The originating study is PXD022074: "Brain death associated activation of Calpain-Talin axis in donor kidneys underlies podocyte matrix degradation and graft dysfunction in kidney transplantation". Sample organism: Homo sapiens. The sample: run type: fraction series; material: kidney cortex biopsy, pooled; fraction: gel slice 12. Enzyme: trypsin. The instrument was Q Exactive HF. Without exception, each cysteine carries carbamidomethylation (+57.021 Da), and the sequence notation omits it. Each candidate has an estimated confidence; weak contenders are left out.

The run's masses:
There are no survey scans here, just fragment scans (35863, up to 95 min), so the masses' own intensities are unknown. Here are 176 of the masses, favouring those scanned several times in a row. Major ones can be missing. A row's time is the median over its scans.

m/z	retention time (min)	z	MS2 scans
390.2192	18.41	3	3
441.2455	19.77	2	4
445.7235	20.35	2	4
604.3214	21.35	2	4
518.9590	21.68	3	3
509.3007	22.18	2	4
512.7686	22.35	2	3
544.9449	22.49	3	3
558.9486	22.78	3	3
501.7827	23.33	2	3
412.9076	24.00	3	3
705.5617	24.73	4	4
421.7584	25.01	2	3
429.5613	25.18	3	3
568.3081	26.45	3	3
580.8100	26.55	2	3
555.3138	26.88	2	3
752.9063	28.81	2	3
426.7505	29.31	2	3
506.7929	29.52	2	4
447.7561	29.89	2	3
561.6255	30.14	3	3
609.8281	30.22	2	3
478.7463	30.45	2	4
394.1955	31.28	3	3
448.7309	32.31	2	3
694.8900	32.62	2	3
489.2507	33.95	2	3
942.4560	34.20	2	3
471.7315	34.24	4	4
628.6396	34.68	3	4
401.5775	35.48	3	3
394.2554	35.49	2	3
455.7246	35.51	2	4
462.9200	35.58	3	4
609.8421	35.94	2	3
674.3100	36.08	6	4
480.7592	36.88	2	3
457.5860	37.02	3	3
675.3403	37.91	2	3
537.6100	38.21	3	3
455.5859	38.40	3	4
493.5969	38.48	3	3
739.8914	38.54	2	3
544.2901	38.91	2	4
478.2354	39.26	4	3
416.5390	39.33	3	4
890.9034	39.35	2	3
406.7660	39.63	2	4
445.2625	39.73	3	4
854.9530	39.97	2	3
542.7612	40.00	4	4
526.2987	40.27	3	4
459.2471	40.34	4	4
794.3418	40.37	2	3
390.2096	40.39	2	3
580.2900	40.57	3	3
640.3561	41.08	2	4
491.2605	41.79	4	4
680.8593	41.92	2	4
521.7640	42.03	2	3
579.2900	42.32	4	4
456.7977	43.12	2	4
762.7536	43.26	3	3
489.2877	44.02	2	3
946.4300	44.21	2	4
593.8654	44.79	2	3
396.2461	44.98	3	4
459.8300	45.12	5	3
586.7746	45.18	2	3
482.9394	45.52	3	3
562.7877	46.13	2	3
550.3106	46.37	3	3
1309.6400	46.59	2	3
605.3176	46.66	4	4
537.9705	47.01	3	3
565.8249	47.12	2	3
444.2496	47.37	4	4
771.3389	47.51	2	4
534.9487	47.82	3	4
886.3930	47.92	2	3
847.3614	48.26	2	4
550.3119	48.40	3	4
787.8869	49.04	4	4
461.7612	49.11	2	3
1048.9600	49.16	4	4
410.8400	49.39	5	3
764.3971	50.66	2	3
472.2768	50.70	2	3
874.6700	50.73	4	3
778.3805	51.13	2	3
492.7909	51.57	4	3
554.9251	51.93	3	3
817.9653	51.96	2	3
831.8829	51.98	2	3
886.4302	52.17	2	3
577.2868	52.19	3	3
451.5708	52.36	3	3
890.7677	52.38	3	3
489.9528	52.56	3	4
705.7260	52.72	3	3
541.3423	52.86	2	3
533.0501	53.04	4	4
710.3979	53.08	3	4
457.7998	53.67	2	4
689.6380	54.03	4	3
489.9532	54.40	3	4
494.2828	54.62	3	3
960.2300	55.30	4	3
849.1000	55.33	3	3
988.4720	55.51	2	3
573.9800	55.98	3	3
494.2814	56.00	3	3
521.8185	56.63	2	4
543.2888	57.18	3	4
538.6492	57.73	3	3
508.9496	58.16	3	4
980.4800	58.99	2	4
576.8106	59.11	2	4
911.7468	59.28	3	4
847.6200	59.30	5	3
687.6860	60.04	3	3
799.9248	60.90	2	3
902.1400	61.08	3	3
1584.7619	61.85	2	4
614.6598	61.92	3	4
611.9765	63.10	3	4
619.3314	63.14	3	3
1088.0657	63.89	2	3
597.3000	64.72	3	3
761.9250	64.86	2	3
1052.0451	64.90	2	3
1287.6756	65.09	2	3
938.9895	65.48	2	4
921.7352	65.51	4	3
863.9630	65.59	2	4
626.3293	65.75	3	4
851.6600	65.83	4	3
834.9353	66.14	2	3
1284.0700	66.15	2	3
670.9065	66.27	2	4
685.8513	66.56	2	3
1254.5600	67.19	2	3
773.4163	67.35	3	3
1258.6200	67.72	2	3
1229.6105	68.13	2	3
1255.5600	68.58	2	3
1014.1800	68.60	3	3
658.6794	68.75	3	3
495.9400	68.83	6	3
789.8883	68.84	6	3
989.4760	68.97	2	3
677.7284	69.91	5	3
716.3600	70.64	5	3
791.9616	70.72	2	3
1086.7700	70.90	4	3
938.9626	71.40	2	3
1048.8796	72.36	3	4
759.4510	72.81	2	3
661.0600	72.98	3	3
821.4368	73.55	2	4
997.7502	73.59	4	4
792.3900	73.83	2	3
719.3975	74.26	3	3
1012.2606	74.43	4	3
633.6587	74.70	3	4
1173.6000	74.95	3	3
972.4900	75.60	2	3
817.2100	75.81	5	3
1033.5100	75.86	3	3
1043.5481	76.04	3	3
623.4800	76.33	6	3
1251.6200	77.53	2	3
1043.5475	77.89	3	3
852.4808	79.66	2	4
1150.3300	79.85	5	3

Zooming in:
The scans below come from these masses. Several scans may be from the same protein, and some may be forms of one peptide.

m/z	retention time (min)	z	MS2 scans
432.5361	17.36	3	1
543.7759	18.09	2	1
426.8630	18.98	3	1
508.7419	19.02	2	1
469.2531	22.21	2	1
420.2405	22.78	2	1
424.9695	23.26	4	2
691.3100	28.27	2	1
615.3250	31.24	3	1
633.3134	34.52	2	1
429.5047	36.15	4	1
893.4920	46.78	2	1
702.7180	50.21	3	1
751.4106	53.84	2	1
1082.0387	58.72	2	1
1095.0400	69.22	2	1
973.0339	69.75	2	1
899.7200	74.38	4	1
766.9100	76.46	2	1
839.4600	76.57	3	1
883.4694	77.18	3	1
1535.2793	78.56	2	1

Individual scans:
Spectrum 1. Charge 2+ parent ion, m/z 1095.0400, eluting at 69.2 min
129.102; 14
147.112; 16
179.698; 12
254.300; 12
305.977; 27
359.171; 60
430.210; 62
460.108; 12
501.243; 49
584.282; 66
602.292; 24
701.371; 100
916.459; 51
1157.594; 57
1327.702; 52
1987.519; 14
Matches:
1. (+26.02)-FGQAATMEGIGAIGGTPPAFNR, 0.40
What each peak is: y(6) (701.37); b(6)-H2O (584.28); b(4) (430.21); b(3) (359.17); y(12) (1157.59); y(14) (1327.70); y(9) (916.46); b(5) (501.24); b(6) (602.29)

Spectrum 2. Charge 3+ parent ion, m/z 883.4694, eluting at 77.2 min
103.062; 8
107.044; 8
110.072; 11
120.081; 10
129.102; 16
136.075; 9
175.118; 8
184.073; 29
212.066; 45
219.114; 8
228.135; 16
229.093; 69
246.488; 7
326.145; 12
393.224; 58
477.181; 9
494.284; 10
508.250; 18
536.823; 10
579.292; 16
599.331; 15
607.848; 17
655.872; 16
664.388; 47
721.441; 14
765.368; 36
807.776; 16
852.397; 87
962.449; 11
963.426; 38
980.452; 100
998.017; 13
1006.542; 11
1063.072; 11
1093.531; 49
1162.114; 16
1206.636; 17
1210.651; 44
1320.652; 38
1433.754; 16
Matches:
1. NNPPTIVHDKVLNLIQSWADAFR, 0.99
What each peak is: y(8) (980.45); y(7) (852.40); b(2) (229.09); y(3) (393.22); y(9) (1093.53); b(2)-NH3 (212.07); y(21)++ (1210.65); y(11) (1320.65); y(8)-NH3 (963.43); y(6) (765.37); y(4) (508.25); y(10) (1206.64); y(5) (579.29); b(12)-H2O++ (655.87); internal LN (228.14); y(12) (1433.75); y(20)++ (1162.11); b(11)-H2O++ (599.33); y(17)-NH3++ (998.02); b(3) (326.15); y(8)-H2O (962.45); y(17)++ (1006.54); y(18)++ (1063.07); immonium H (110.07); immonium F (120.08); internal AF (219.11); y(1) (175.12)

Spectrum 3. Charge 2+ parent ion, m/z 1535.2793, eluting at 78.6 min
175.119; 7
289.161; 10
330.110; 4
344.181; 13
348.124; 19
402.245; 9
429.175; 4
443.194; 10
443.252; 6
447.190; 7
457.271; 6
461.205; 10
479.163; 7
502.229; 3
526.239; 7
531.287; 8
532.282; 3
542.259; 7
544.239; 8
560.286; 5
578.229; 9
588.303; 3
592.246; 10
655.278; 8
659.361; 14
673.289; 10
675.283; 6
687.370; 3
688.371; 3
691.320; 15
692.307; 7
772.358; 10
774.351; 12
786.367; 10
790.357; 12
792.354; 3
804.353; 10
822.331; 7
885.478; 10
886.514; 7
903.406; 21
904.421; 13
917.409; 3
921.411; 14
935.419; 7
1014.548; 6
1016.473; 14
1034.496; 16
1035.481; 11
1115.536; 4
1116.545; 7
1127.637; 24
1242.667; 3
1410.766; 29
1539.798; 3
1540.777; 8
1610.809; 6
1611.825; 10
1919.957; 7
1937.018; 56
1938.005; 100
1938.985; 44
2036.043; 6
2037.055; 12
Matches:
1. VMSEMLTELVPTQAEPADLELLQELNR, 0.99
What each peak is: y(17) iso1 (1938.01); y(17) (1937.02); y(12) (1410.77); y(9) (1127.64); b(8)-H2O (903.41); internal MSE (348.12); b(9) (1034.50); b(6) (691.32); b(9)-H2O (1016.47); b(8) (921.41); internal LTE (344.18); y(18) iso1 (2037.06); b(7)-H2O (774.35); internal SEML (461.21); y(14) iso1 (1611.83); y(2) (289.16); y(3) (402.25); b(5) (578.23); y(4) (531.29); y(1) (175.12); y(17)-NH3 (1919.96); b(4) (447.19); internal MSEM (479.16); y(14) (1610.81); y(8) (1014.55); internal TELV (443.25); y(18) (2036.04); b(4)-H2O (429.18); b(10)-H2O (1115.54); internal MSE-H2O (330.11); y(10) (1242.67); b(7) (792.35); y(13) (1539.80)

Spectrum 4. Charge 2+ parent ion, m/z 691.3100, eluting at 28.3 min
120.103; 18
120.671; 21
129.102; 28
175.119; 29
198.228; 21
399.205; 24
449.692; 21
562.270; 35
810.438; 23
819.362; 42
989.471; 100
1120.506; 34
Matches:
1. SSSMGLQEYHSR, 0.99
What each peak is: y(8) (989.47); y(6) (819.36); y(4) (562.27); y(9) (1120.51); y(1) (175.12); y(3) (399.21)

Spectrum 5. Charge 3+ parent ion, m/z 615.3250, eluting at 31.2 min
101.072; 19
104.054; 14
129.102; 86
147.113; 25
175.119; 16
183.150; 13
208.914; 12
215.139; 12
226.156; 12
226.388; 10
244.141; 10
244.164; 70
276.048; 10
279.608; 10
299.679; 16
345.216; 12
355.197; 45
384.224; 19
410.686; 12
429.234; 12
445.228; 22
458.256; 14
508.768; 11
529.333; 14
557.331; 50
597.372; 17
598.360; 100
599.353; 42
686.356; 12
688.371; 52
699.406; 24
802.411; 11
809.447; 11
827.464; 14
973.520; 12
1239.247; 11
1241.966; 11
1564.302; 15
Matches:
1. KTEVVMNSQQTPVGTPK, 0.99
What each peak is: y(6) (598.36); y(1)-H2O (129.10); y(2) (244.16); b(6) (688.37); b(5) (557.33); internal TPVG (355.20); y(1) (147.11); y(7) (699.41); b(8)++ (445.23); y(4)-H2O (384.22); immonium Q (101.07); y(6)++ (299.68); a(5) (529.33); b(4) (458.26); y(8) (827.46); immonium M (104.05); internal TEVV (429.23); y(2)-H2O (226.16); y(3) (345.22); b(7) (802.41); y(8)-H2O (809.45)

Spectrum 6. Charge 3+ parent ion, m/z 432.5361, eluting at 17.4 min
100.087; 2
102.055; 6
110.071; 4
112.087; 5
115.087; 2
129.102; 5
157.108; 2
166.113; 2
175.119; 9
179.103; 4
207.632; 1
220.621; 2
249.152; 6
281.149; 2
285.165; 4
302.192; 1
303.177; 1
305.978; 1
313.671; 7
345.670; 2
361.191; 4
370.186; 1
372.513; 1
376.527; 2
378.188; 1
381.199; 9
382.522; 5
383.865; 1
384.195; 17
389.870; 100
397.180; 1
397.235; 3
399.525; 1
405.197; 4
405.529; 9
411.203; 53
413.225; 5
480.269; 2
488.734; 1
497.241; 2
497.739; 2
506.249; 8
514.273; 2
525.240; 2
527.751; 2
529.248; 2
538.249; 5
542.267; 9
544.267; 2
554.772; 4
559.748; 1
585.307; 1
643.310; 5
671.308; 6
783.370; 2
Matches:
1. RQQEEM(+15.99)M(+15.99)RR, 0.90
What each peak is: precursor-CH4SO+++ (411.20); b(4) (542.27); y(1) (175.12); immonium E (102.06); b(5) (671.31); b(3) (413.23); a(5) (643.31); immonium R-NH3 (112.09); b(2) (285.17); b(4)-NH3 (525.24); y(1)-H2O (157.11); y(2)++ (166.11); a(4) (514.27)

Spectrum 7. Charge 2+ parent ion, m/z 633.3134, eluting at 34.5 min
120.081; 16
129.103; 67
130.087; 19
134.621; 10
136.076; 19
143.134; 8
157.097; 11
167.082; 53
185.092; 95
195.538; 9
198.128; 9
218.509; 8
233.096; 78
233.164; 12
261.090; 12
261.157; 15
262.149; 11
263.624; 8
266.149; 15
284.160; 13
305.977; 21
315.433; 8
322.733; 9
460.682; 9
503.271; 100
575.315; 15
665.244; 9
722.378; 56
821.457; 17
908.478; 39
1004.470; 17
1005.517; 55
Matches:
1. EMPSVFGKENK, 0.99
What each peak is: y(9)++ (503.27); internal PS (185.09); a(2) (233.10); y(1)-H2O (129.10); y(6) (722.38); y(9) (1005.52); internal PS-H2O (167.08); y(8) (908.48); y(1)-NH3 (130.09); y(7) (821.46); immonium F (120.08); y(2) (261.16); y(5) (575.32); internal PSV-H2O (266.15); internal PSV (284.16); b(2) (261.09); internal PS-CO (157.10)

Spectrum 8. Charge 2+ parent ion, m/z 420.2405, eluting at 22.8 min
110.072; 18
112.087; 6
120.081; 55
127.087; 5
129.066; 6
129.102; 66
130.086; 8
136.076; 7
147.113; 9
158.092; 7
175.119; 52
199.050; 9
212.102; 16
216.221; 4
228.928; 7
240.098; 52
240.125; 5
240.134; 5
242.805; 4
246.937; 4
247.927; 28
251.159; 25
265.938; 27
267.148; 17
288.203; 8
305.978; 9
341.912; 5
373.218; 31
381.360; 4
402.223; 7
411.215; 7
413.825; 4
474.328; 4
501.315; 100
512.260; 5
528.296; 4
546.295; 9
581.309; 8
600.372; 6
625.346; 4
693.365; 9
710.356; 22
Matches:
1. (-17.03)-QQVPTRK, 0.75
What each peak is: y(4) (501.32); y(1)-H2O (129.10); b(2) (240.10); y(4)++ (251.16); a(2) (212.10); y(1) (147.11); b(6) (693.37); y(1)-NH3 (130.09); immonium R-NH3 (112.09); y(5) (600.37)

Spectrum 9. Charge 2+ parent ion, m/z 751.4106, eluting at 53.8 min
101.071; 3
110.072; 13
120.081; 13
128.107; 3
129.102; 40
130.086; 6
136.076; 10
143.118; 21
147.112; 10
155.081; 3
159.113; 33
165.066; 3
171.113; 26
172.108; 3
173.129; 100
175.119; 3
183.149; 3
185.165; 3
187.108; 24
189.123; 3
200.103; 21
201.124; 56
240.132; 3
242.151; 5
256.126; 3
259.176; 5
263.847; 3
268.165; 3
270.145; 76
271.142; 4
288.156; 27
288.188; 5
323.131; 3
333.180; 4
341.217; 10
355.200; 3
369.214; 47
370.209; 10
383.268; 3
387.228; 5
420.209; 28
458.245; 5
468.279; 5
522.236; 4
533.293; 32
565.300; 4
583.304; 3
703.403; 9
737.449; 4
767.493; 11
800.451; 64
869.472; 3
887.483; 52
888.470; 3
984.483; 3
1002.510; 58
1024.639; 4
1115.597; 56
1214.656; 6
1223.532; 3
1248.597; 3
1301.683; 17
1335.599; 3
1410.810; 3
Matches:
1. SISVIDSPGILSGEK, 0.99
What each peak is: a(2) (173.13); b(3)-H2O (270.15); y(8) (800.45); y(10) (1002.51); y(11) (1115.60); b(2) (201.12); y(9) (887.48); b(4)-H2O (369.21); y(1)-H2O (129.10); internal SV-CO (159.11); y(5) (533.29); y(4) (420.21); b(3) (288.16); internal GI (171.11); internal SV (187.11); internal GI-CO (143.12); y(13) (1301.68); y(1) (147.11); y(7) (703.40); y(12) (1214.66); y(1)-NH3 (130.09); internal PGILS (468.28); b(4) (387.23); y(3) (333.18); internal PGI (268.17); y(9)-H2O (869.47); internal SPGI (355.20); internal PG (155.08)

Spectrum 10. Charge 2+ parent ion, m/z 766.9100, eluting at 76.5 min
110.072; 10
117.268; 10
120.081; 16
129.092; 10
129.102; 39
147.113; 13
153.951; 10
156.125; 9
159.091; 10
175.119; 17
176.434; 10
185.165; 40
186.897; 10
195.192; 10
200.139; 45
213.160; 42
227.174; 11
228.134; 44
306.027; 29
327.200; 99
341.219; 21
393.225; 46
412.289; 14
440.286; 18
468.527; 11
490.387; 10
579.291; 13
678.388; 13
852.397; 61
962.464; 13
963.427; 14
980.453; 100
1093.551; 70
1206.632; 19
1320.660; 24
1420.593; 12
Compared with scan 2, this peptide measures about 1115.58 Da lighter. Recurring here: scan 2's y(1), y(3), y(5), y(7), y(8), y(9), y(10) and y(11).
Matches:
1. VLNLIQSWADAFR, 0.90
What each peak is: y(8) (980.45); b(3) (327.20); y(9) (1093.55); y(7) (852.40); y(3) (393.23); internal LN-CO (200.14); internal LN (228.13); b(2) (213.16); a(2) (185.17); y(11) (1320.66); internal LNL (341.22); y(10) (1206.63); b(4) (440.29); y(1) (175.12); immonium F (120.08); a(4) (412.29); y(8)-NH3 (963.43); y(5) (579.29); y(8)-H2O (962.46); internal LI (227.17); immonium W (159.09)

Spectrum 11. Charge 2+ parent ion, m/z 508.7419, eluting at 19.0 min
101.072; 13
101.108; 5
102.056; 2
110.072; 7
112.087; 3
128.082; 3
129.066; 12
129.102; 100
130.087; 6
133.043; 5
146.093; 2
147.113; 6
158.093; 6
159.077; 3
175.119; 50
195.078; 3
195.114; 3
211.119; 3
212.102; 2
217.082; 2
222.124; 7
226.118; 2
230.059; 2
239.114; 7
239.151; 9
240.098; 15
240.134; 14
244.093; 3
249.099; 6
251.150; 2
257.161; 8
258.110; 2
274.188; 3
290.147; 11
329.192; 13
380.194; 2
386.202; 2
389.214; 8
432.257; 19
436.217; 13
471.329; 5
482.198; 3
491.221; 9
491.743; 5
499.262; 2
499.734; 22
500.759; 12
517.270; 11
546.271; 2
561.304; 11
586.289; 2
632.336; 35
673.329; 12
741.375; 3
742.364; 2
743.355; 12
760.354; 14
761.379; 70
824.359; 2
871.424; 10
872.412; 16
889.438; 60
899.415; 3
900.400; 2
Matches:
1. QQQDQVDR, 0.99
What each peak is: y(1) (175.12); precursor-H2O++ (499.73); b(2)-NH3 (240.10); y(6) (760.35); a(1) (101.07); y(4) (517.27); y(2) (290.15); y(3) (389.21); b(2)-H2O (239.11); y(1)-NH3 (158.09); immonium R-NH3 (112.09); b(4)-H2O (482.20); y(4)-H2O (499.26); b(7)-H2O (824.36)

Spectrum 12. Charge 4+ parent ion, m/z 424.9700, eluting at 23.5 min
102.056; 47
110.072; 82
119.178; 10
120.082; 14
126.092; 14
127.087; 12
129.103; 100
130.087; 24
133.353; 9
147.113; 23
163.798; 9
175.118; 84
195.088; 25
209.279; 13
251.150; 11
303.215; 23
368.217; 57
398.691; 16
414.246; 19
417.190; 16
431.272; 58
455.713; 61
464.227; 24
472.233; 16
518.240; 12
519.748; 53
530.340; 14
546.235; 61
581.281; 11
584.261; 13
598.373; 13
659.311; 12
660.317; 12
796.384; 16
Matches:
1. RMEELHNQEVQKR, 0.99
What each peak is: y(1) (175.12); immonium H (110.07); b(7)++ (455.71); b(4) (546.24); y(3) (431.27); b(8)++ (519.75); immonium E (102.06); y(2) (303.22); y(3)-NH3 (414.25); b(6)++ (398.69); b(3) (417.19); b(6) (796.38); y(4) (530.34); b(9)++ (584.26); a(4) (518.24); b(5) (659.31); internal LH (251.15)

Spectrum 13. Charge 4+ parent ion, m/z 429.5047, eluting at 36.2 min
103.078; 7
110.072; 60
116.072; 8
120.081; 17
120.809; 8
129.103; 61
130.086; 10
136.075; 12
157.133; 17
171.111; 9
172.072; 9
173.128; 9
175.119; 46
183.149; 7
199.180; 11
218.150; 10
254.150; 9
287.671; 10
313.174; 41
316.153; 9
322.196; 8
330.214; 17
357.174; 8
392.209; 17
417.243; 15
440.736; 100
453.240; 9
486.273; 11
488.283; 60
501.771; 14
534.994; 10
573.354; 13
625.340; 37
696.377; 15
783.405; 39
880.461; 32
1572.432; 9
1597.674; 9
Matches:
1. KKPPGTLLPSAHAIER, 0.99
What each peak is: y(8)++ (440.74); b(2)++ (129.10); y(4) (488.28); immonium H (110.07); y(1) (175.12); y(5)++ (313.17); y(7) (783.41); y(5) (625.34); y(8) (880.46); y(7)++ (392.21); y(3) (417.24); y(6) (696.38)

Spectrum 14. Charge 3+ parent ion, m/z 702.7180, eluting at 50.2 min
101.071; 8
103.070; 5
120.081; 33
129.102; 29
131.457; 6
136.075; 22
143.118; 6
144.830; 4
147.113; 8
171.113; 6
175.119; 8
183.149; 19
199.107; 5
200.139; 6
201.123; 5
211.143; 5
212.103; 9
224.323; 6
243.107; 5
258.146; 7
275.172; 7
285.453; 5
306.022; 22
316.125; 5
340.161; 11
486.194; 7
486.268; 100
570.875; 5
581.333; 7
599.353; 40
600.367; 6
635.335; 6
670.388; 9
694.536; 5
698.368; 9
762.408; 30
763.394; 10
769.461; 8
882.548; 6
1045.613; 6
Matches:
1. AKGLQTAVLSNNFYLPNQK, 0.99
What each peak is: y(4) (486.27); b(6) (599.35); immonium F (120.08); y(6) (762.41); y(1)-H2O (129.10); immonium Y (136.08); internal LP-CO (183.15); internal PNQ (340.16); internal PN (212.10); b(7) (670.39); immonium Q (101.07); b(8) (769.46); y(1) (147.11); y(2)-NH3 (258.15); b(6)-H2O (581.33); y(2) (275.17); internal GL (171.11); internal GL-CO (143.12); b(9) (882.55); b(2) (200.14); internal LP (211.14); internal LS (201.12); internal SNN (316.13); internal NQ (243.11)

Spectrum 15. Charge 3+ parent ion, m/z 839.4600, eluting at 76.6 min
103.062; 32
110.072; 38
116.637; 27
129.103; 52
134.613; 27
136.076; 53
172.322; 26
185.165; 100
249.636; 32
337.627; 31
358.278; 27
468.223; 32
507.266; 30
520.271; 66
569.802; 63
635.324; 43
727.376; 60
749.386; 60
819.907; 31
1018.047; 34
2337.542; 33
Matches:
1. IVGNKNFHEVMLALTVLETCVK with an M+1 precursor, 0.90
What each peak is: a(2) (185.17); b(9)++ (520.27); b(10)++ (569.80); b(13)++ (727.38); y(6) (749.39); y(1)-H2O (129.10); b(11)++ (635.32); immonium H (110.07); y(4) (507.27)

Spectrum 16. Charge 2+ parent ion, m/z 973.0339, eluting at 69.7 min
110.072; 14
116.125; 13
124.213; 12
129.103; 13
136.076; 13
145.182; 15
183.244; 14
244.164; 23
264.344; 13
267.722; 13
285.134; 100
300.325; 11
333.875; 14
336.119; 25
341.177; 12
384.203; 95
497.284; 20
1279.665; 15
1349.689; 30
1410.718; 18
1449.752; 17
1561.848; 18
Matches:
1. FHVLVASQDFVESVLVR, 0.90
What each peak is: b(2) (285.13); b(3) (384.20); y(12) (1349.69); b(4) (497.28); y(14) (1561.85); immonium H (110.07)

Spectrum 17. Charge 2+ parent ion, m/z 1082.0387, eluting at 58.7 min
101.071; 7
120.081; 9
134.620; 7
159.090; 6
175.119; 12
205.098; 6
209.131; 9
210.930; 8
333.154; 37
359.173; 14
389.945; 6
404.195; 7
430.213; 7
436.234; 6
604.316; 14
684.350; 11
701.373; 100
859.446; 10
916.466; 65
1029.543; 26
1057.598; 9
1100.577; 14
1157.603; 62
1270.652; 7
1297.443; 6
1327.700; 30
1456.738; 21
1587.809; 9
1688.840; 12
Matches:
1. FGQAATMEGIGAIGGTPPAFNR, 0.99
What each peak is: y(6) (701.37); y(9) (916.47); y(12) (1157.60); b(3) (333.15); y(14) (1327.70); y(10) (1029.54); y(15) (1456.74); y(5) (604.32); y(11) (1100.58); y(1) (175.12); y(17) (1688.84); y(6)-NH3 (684.35); y(8) (859.45); immonium F (120.08); y(16) (1587.81); immonium Q (101.07); b(4) (404.20); y(3) (436.23); b(2) (205.10)

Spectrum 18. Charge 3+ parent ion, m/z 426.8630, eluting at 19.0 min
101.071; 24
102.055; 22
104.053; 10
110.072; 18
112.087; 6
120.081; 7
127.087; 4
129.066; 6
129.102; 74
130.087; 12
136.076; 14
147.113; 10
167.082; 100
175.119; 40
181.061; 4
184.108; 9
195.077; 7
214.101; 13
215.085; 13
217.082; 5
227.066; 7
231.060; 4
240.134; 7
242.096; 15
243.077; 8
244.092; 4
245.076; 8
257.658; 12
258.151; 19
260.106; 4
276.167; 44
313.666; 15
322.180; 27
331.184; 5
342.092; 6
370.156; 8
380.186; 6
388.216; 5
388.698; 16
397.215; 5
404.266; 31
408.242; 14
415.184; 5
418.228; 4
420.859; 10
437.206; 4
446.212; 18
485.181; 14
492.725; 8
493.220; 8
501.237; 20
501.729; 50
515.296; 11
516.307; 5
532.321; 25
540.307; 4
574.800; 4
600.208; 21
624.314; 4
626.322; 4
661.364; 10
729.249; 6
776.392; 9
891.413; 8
Matches:
1. QMQDDEQKTR, 0.99
What each peak is: y(8)-NH3++ (501.73); y(2) (276.17); y(1) (175.12); y(3) (404.27); y(5)-H2O++ (322.18); y(4) (532.32); a(1) (101.07); immonium E (102.06); b(5)-H2O (600.21); y(8)-H2O++ (501.24); y(7)++ (446.21); y(6)++ (388.70); b(2)-H2O (242.10); b(4)-H2O (485.18); y(4)-H2O++ (257.66); y(4)-NH3 (515.30); precursor-H2O+++ (420.86); y(5) (661.36); immonium M (104.05); y(6) (776.39); internal DE (245.08); b(3)-H2O (370.16); y(7) (891.41); b(2)-NH3 (243.08); internal DE-H2O (227.07); immonium R-NH3 (112.09); b(6)-H2O (729.25); y(6)-NH3++ (380.19); y(5)++ (331.18); internal DE-CO (217.08); y(7)-H2O++ (437.21); internal DD (231.06); internal QD (244.09); b(2) (260.11)

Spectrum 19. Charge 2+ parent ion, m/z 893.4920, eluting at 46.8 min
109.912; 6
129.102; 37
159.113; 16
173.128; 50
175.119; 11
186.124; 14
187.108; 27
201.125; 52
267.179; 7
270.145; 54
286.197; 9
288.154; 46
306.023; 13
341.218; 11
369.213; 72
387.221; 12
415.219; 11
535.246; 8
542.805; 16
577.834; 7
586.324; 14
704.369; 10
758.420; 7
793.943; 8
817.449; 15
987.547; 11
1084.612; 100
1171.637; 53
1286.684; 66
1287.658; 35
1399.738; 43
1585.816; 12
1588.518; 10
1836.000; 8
Compared with scan 9, the neutral mass is about 284.16 Da heavier. The peaks in common include that scan's b(2), b(3) and b(4). Moved by the same mass: scan 9's y(4) to 704.37 (y(6) here), y(5) to 817.45 (y(7) here), y(7) to 987.55 (y(9) here), y(8) to 1084.61 (y(10) here), y(9) to 1171.64 (y(11) here).
Matches:
1. SISVIDSPGILSGEKQR, 0.99
What each peak is: y(10) (1084.61); b(4)-H2O (369.21); y(12) (1286.68); b(3)-H2O (270.15); y(11) (1171.64); b(2) (201.13); a(2) (173.13); b(3) (288.15); y(13) (1399.74); internal SV (187.11); internal SV-CO (159.11); y(10)++ (542.81); y(7) (817.45); y(11)++ (586.32); b(4) (387.22); y(1) (175.12); y(9) (987.55); internal SVID (415.22); y(6) (704.37)

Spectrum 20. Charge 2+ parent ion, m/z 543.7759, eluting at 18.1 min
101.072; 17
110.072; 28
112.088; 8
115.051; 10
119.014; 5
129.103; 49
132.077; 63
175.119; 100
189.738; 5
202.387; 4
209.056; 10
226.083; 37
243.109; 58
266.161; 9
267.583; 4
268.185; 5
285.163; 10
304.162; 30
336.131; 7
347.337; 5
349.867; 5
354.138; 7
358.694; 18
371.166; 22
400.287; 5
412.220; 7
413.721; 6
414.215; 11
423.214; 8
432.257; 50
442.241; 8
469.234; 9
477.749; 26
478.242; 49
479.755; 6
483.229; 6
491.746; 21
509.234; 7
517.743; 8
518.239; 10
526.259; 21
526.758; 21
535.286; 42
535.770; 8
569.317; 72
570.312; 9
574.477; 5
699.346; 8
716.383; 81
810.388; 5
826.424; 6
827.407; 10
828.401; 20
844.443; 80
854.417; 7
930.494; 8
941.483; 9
Matches:
1. NQQFHKER, 0.99
What each peak is: y(1) (175.12); y(5) (716.38); y(6) (844.44); y(4) (569.32); b(2) (243.11); y(3) (432.26); y(7)-NH3++ (478.24); b(2)-NH3 (226.08); y(2) (304.16); immonium H (110.07); y(7)-H2O++ (477.75); b(3) (371.17); y(5)++ (358.69); immonium Q (101.07); y(6)-NH3++ (414.22); b(4) (518.24); y(4)++ (285.16); internal HK (266.16); immonium R-NH3 (112.09); b(3)-NH3 (354.14); y(6)-H2O++ (413.72)

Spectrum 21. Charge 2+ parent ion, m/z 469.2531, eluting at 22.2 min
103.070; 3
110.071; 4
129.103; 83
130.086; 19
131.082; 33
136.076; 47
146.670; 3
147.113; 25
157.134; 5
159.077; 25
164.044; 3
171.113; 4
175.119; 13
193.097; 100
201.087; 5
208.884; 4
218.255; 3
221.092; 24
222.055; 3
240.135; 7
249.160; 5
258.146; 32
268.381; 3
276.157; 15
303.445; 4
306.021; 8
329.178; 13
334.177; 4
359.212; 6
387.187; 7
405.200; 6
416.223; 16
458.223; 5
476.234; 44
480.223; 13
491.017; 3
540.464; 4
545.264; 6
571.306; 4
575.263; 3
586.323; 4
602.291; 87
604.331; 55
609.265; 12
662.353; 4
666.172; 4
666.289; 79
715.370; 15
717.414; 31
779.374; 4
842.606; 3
Matches:
1. GYIKAEEK, 0.99
What each peak is: a(2) (193.10); y(1)-H2O (129.10); y(5) (604.33); immonium Y (136.08); y(4) (476.23); y(2)-H2O (258.15); y(6) (717.41); y(1) (147.11); b(2) (221.09); y(1)-NH3 (130.09); y(2) (276.16); y(3)-H2O (387.19); y(3) (405.20); y(6)++ (359.21); y(4)-H2O (458.22); internal AE (201.09); b(6) (662.35); y(5)-H2O (586.32); b(3) (334.18)

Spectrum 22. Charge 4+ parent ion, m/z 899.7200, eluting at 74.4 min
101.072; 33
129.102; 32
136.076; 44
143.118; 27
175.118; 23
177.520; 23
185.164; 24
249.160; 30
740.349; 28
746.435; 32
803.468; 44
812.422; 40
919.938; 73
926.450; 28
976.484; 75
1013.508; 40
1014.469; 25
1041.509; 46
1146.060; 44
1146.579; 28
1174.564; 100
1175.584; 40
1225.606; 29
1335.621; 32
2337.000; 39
Matches:
1. YLKDLLGIQTTGPLELLQFDHGQSNPTYYIR with an M+2 precursor, 0.75
2. YLKDLLGIQ(+0.98)TTGPLELLQFDHGQSNPTYYIR with an M+1 precursor, 0.10
A deamidated peptide is hard to tell from a heavier isotope of the unmodified one.
What each peak is for the leading candidate: y(20)++ (1174.56); y(16)++ (976.48); y(15)++ (919.94); y(19)++ (1146.06); b(7) (803.47); immonium Y (136.08); y(6) (812.42); y(8) (1013.51); immonium Q (101.07); b(6) (746.44); y(11) (1335.62); a(2) (249.16); y(7) (926.45); y(1) (175.12)

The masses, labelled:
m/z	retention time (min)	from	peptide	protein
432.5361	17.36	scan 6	RQQEEM(+15.99)M(+15.99)RR	NONO
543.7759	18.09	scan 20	NQQFHKER	NONO
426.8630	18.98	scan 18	QMQDDEQKTR	PALM
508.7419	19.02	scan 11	QQQDQVDR	NONO
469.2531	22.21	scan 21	GYIKAEEK	SNX27
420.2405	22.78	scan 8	(-17.03)-QQVPTRK (uncertain)	EIF2B4, if the peptide is right
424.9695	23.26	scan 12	RMEELHNQEVQKR	NONO
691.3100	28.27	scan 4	SSSMGLQEYHSR	RAB11FIP3
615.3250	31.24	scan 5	KTEVVMNSQQTPVGTPK	PALM
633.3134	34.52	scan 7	EMPSVFGKENK	EHD4 (or a close relative)
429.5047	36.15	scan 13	KKPPGTLLPSAHAIER	ACAD10
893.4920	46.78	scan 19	SISVIDSPGILSGEKQR	EHD4
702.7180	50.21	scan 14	AKGLQTAVLSNNFYLPNQK	ACAD10
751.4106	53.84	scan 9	SISVIDSPGILSGEK	EHD4
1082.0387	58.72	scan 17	FGQAATMEGIGAIGGTPPAFNR	NONO
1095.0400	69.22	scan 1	(+26.02)-FGQAATMEGIGAIGGTPPAFNR (only a guess)	NONO, if the peptide is right
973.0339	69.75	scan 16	FHVLVASQDFVESVLVR	TOM1
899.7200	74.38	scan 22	YLKDLLGIQTTGPLELLQFDHGQSNPTYYIR with an M+2 precursor (uncertain)	ACAD10
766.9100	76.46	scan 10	VLNLIQSWADAFR	TOM1
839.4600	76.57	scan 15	IVGNKNFHEVMLALTVLETCVK with an M+1 precursor	TOM1
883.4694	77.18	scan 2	NNPPTIVHDKVLNLIQSWADAFR	TOM1
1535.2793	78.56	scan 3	VMSEMLTELVPTQAEPADLELLQELNR	TOM1

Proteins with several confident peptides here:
- Scans 2, 3, 10, 15 and 16: 5 peptides of Target of Myb1 membrane trafficking protein (TOM1, O60784). These scans cover residues 58-79, 85-101, 107-129 and 233-259 of its 492 residues.
- Scans 5 and 18: 2 peptides of Paralemmin-1 (PALM, O75781). These scans cover residues 73-82 and 131-147 of its 387 residues.
- Scans 6, 11, 12, 17 and 20: 5 peptides of Non-POU domain-containing octamer-binding protein (NONO, Q15233). These scans cover residues 244-251, 280-287, 325-337, 357-365 and 435-456 of its 471 residues. Scan 1 may belong here too.
- Scans 7, 9 and 19: 3 peptides of EH domain-containing protein 4 (EHD4, Q9H223). These scans cover residues 151-167 and 320-330 of its 541 residues. 1 of the peptides could also come from a close relative.
- Scans 13, 14 and 22: 3 peptides of Acyl-CoA dehydrogenase family member 10 (ACAD10, Q6JQN1). These scans cover residues 147-165, 273-303 and 313-328 of its 1059 residues.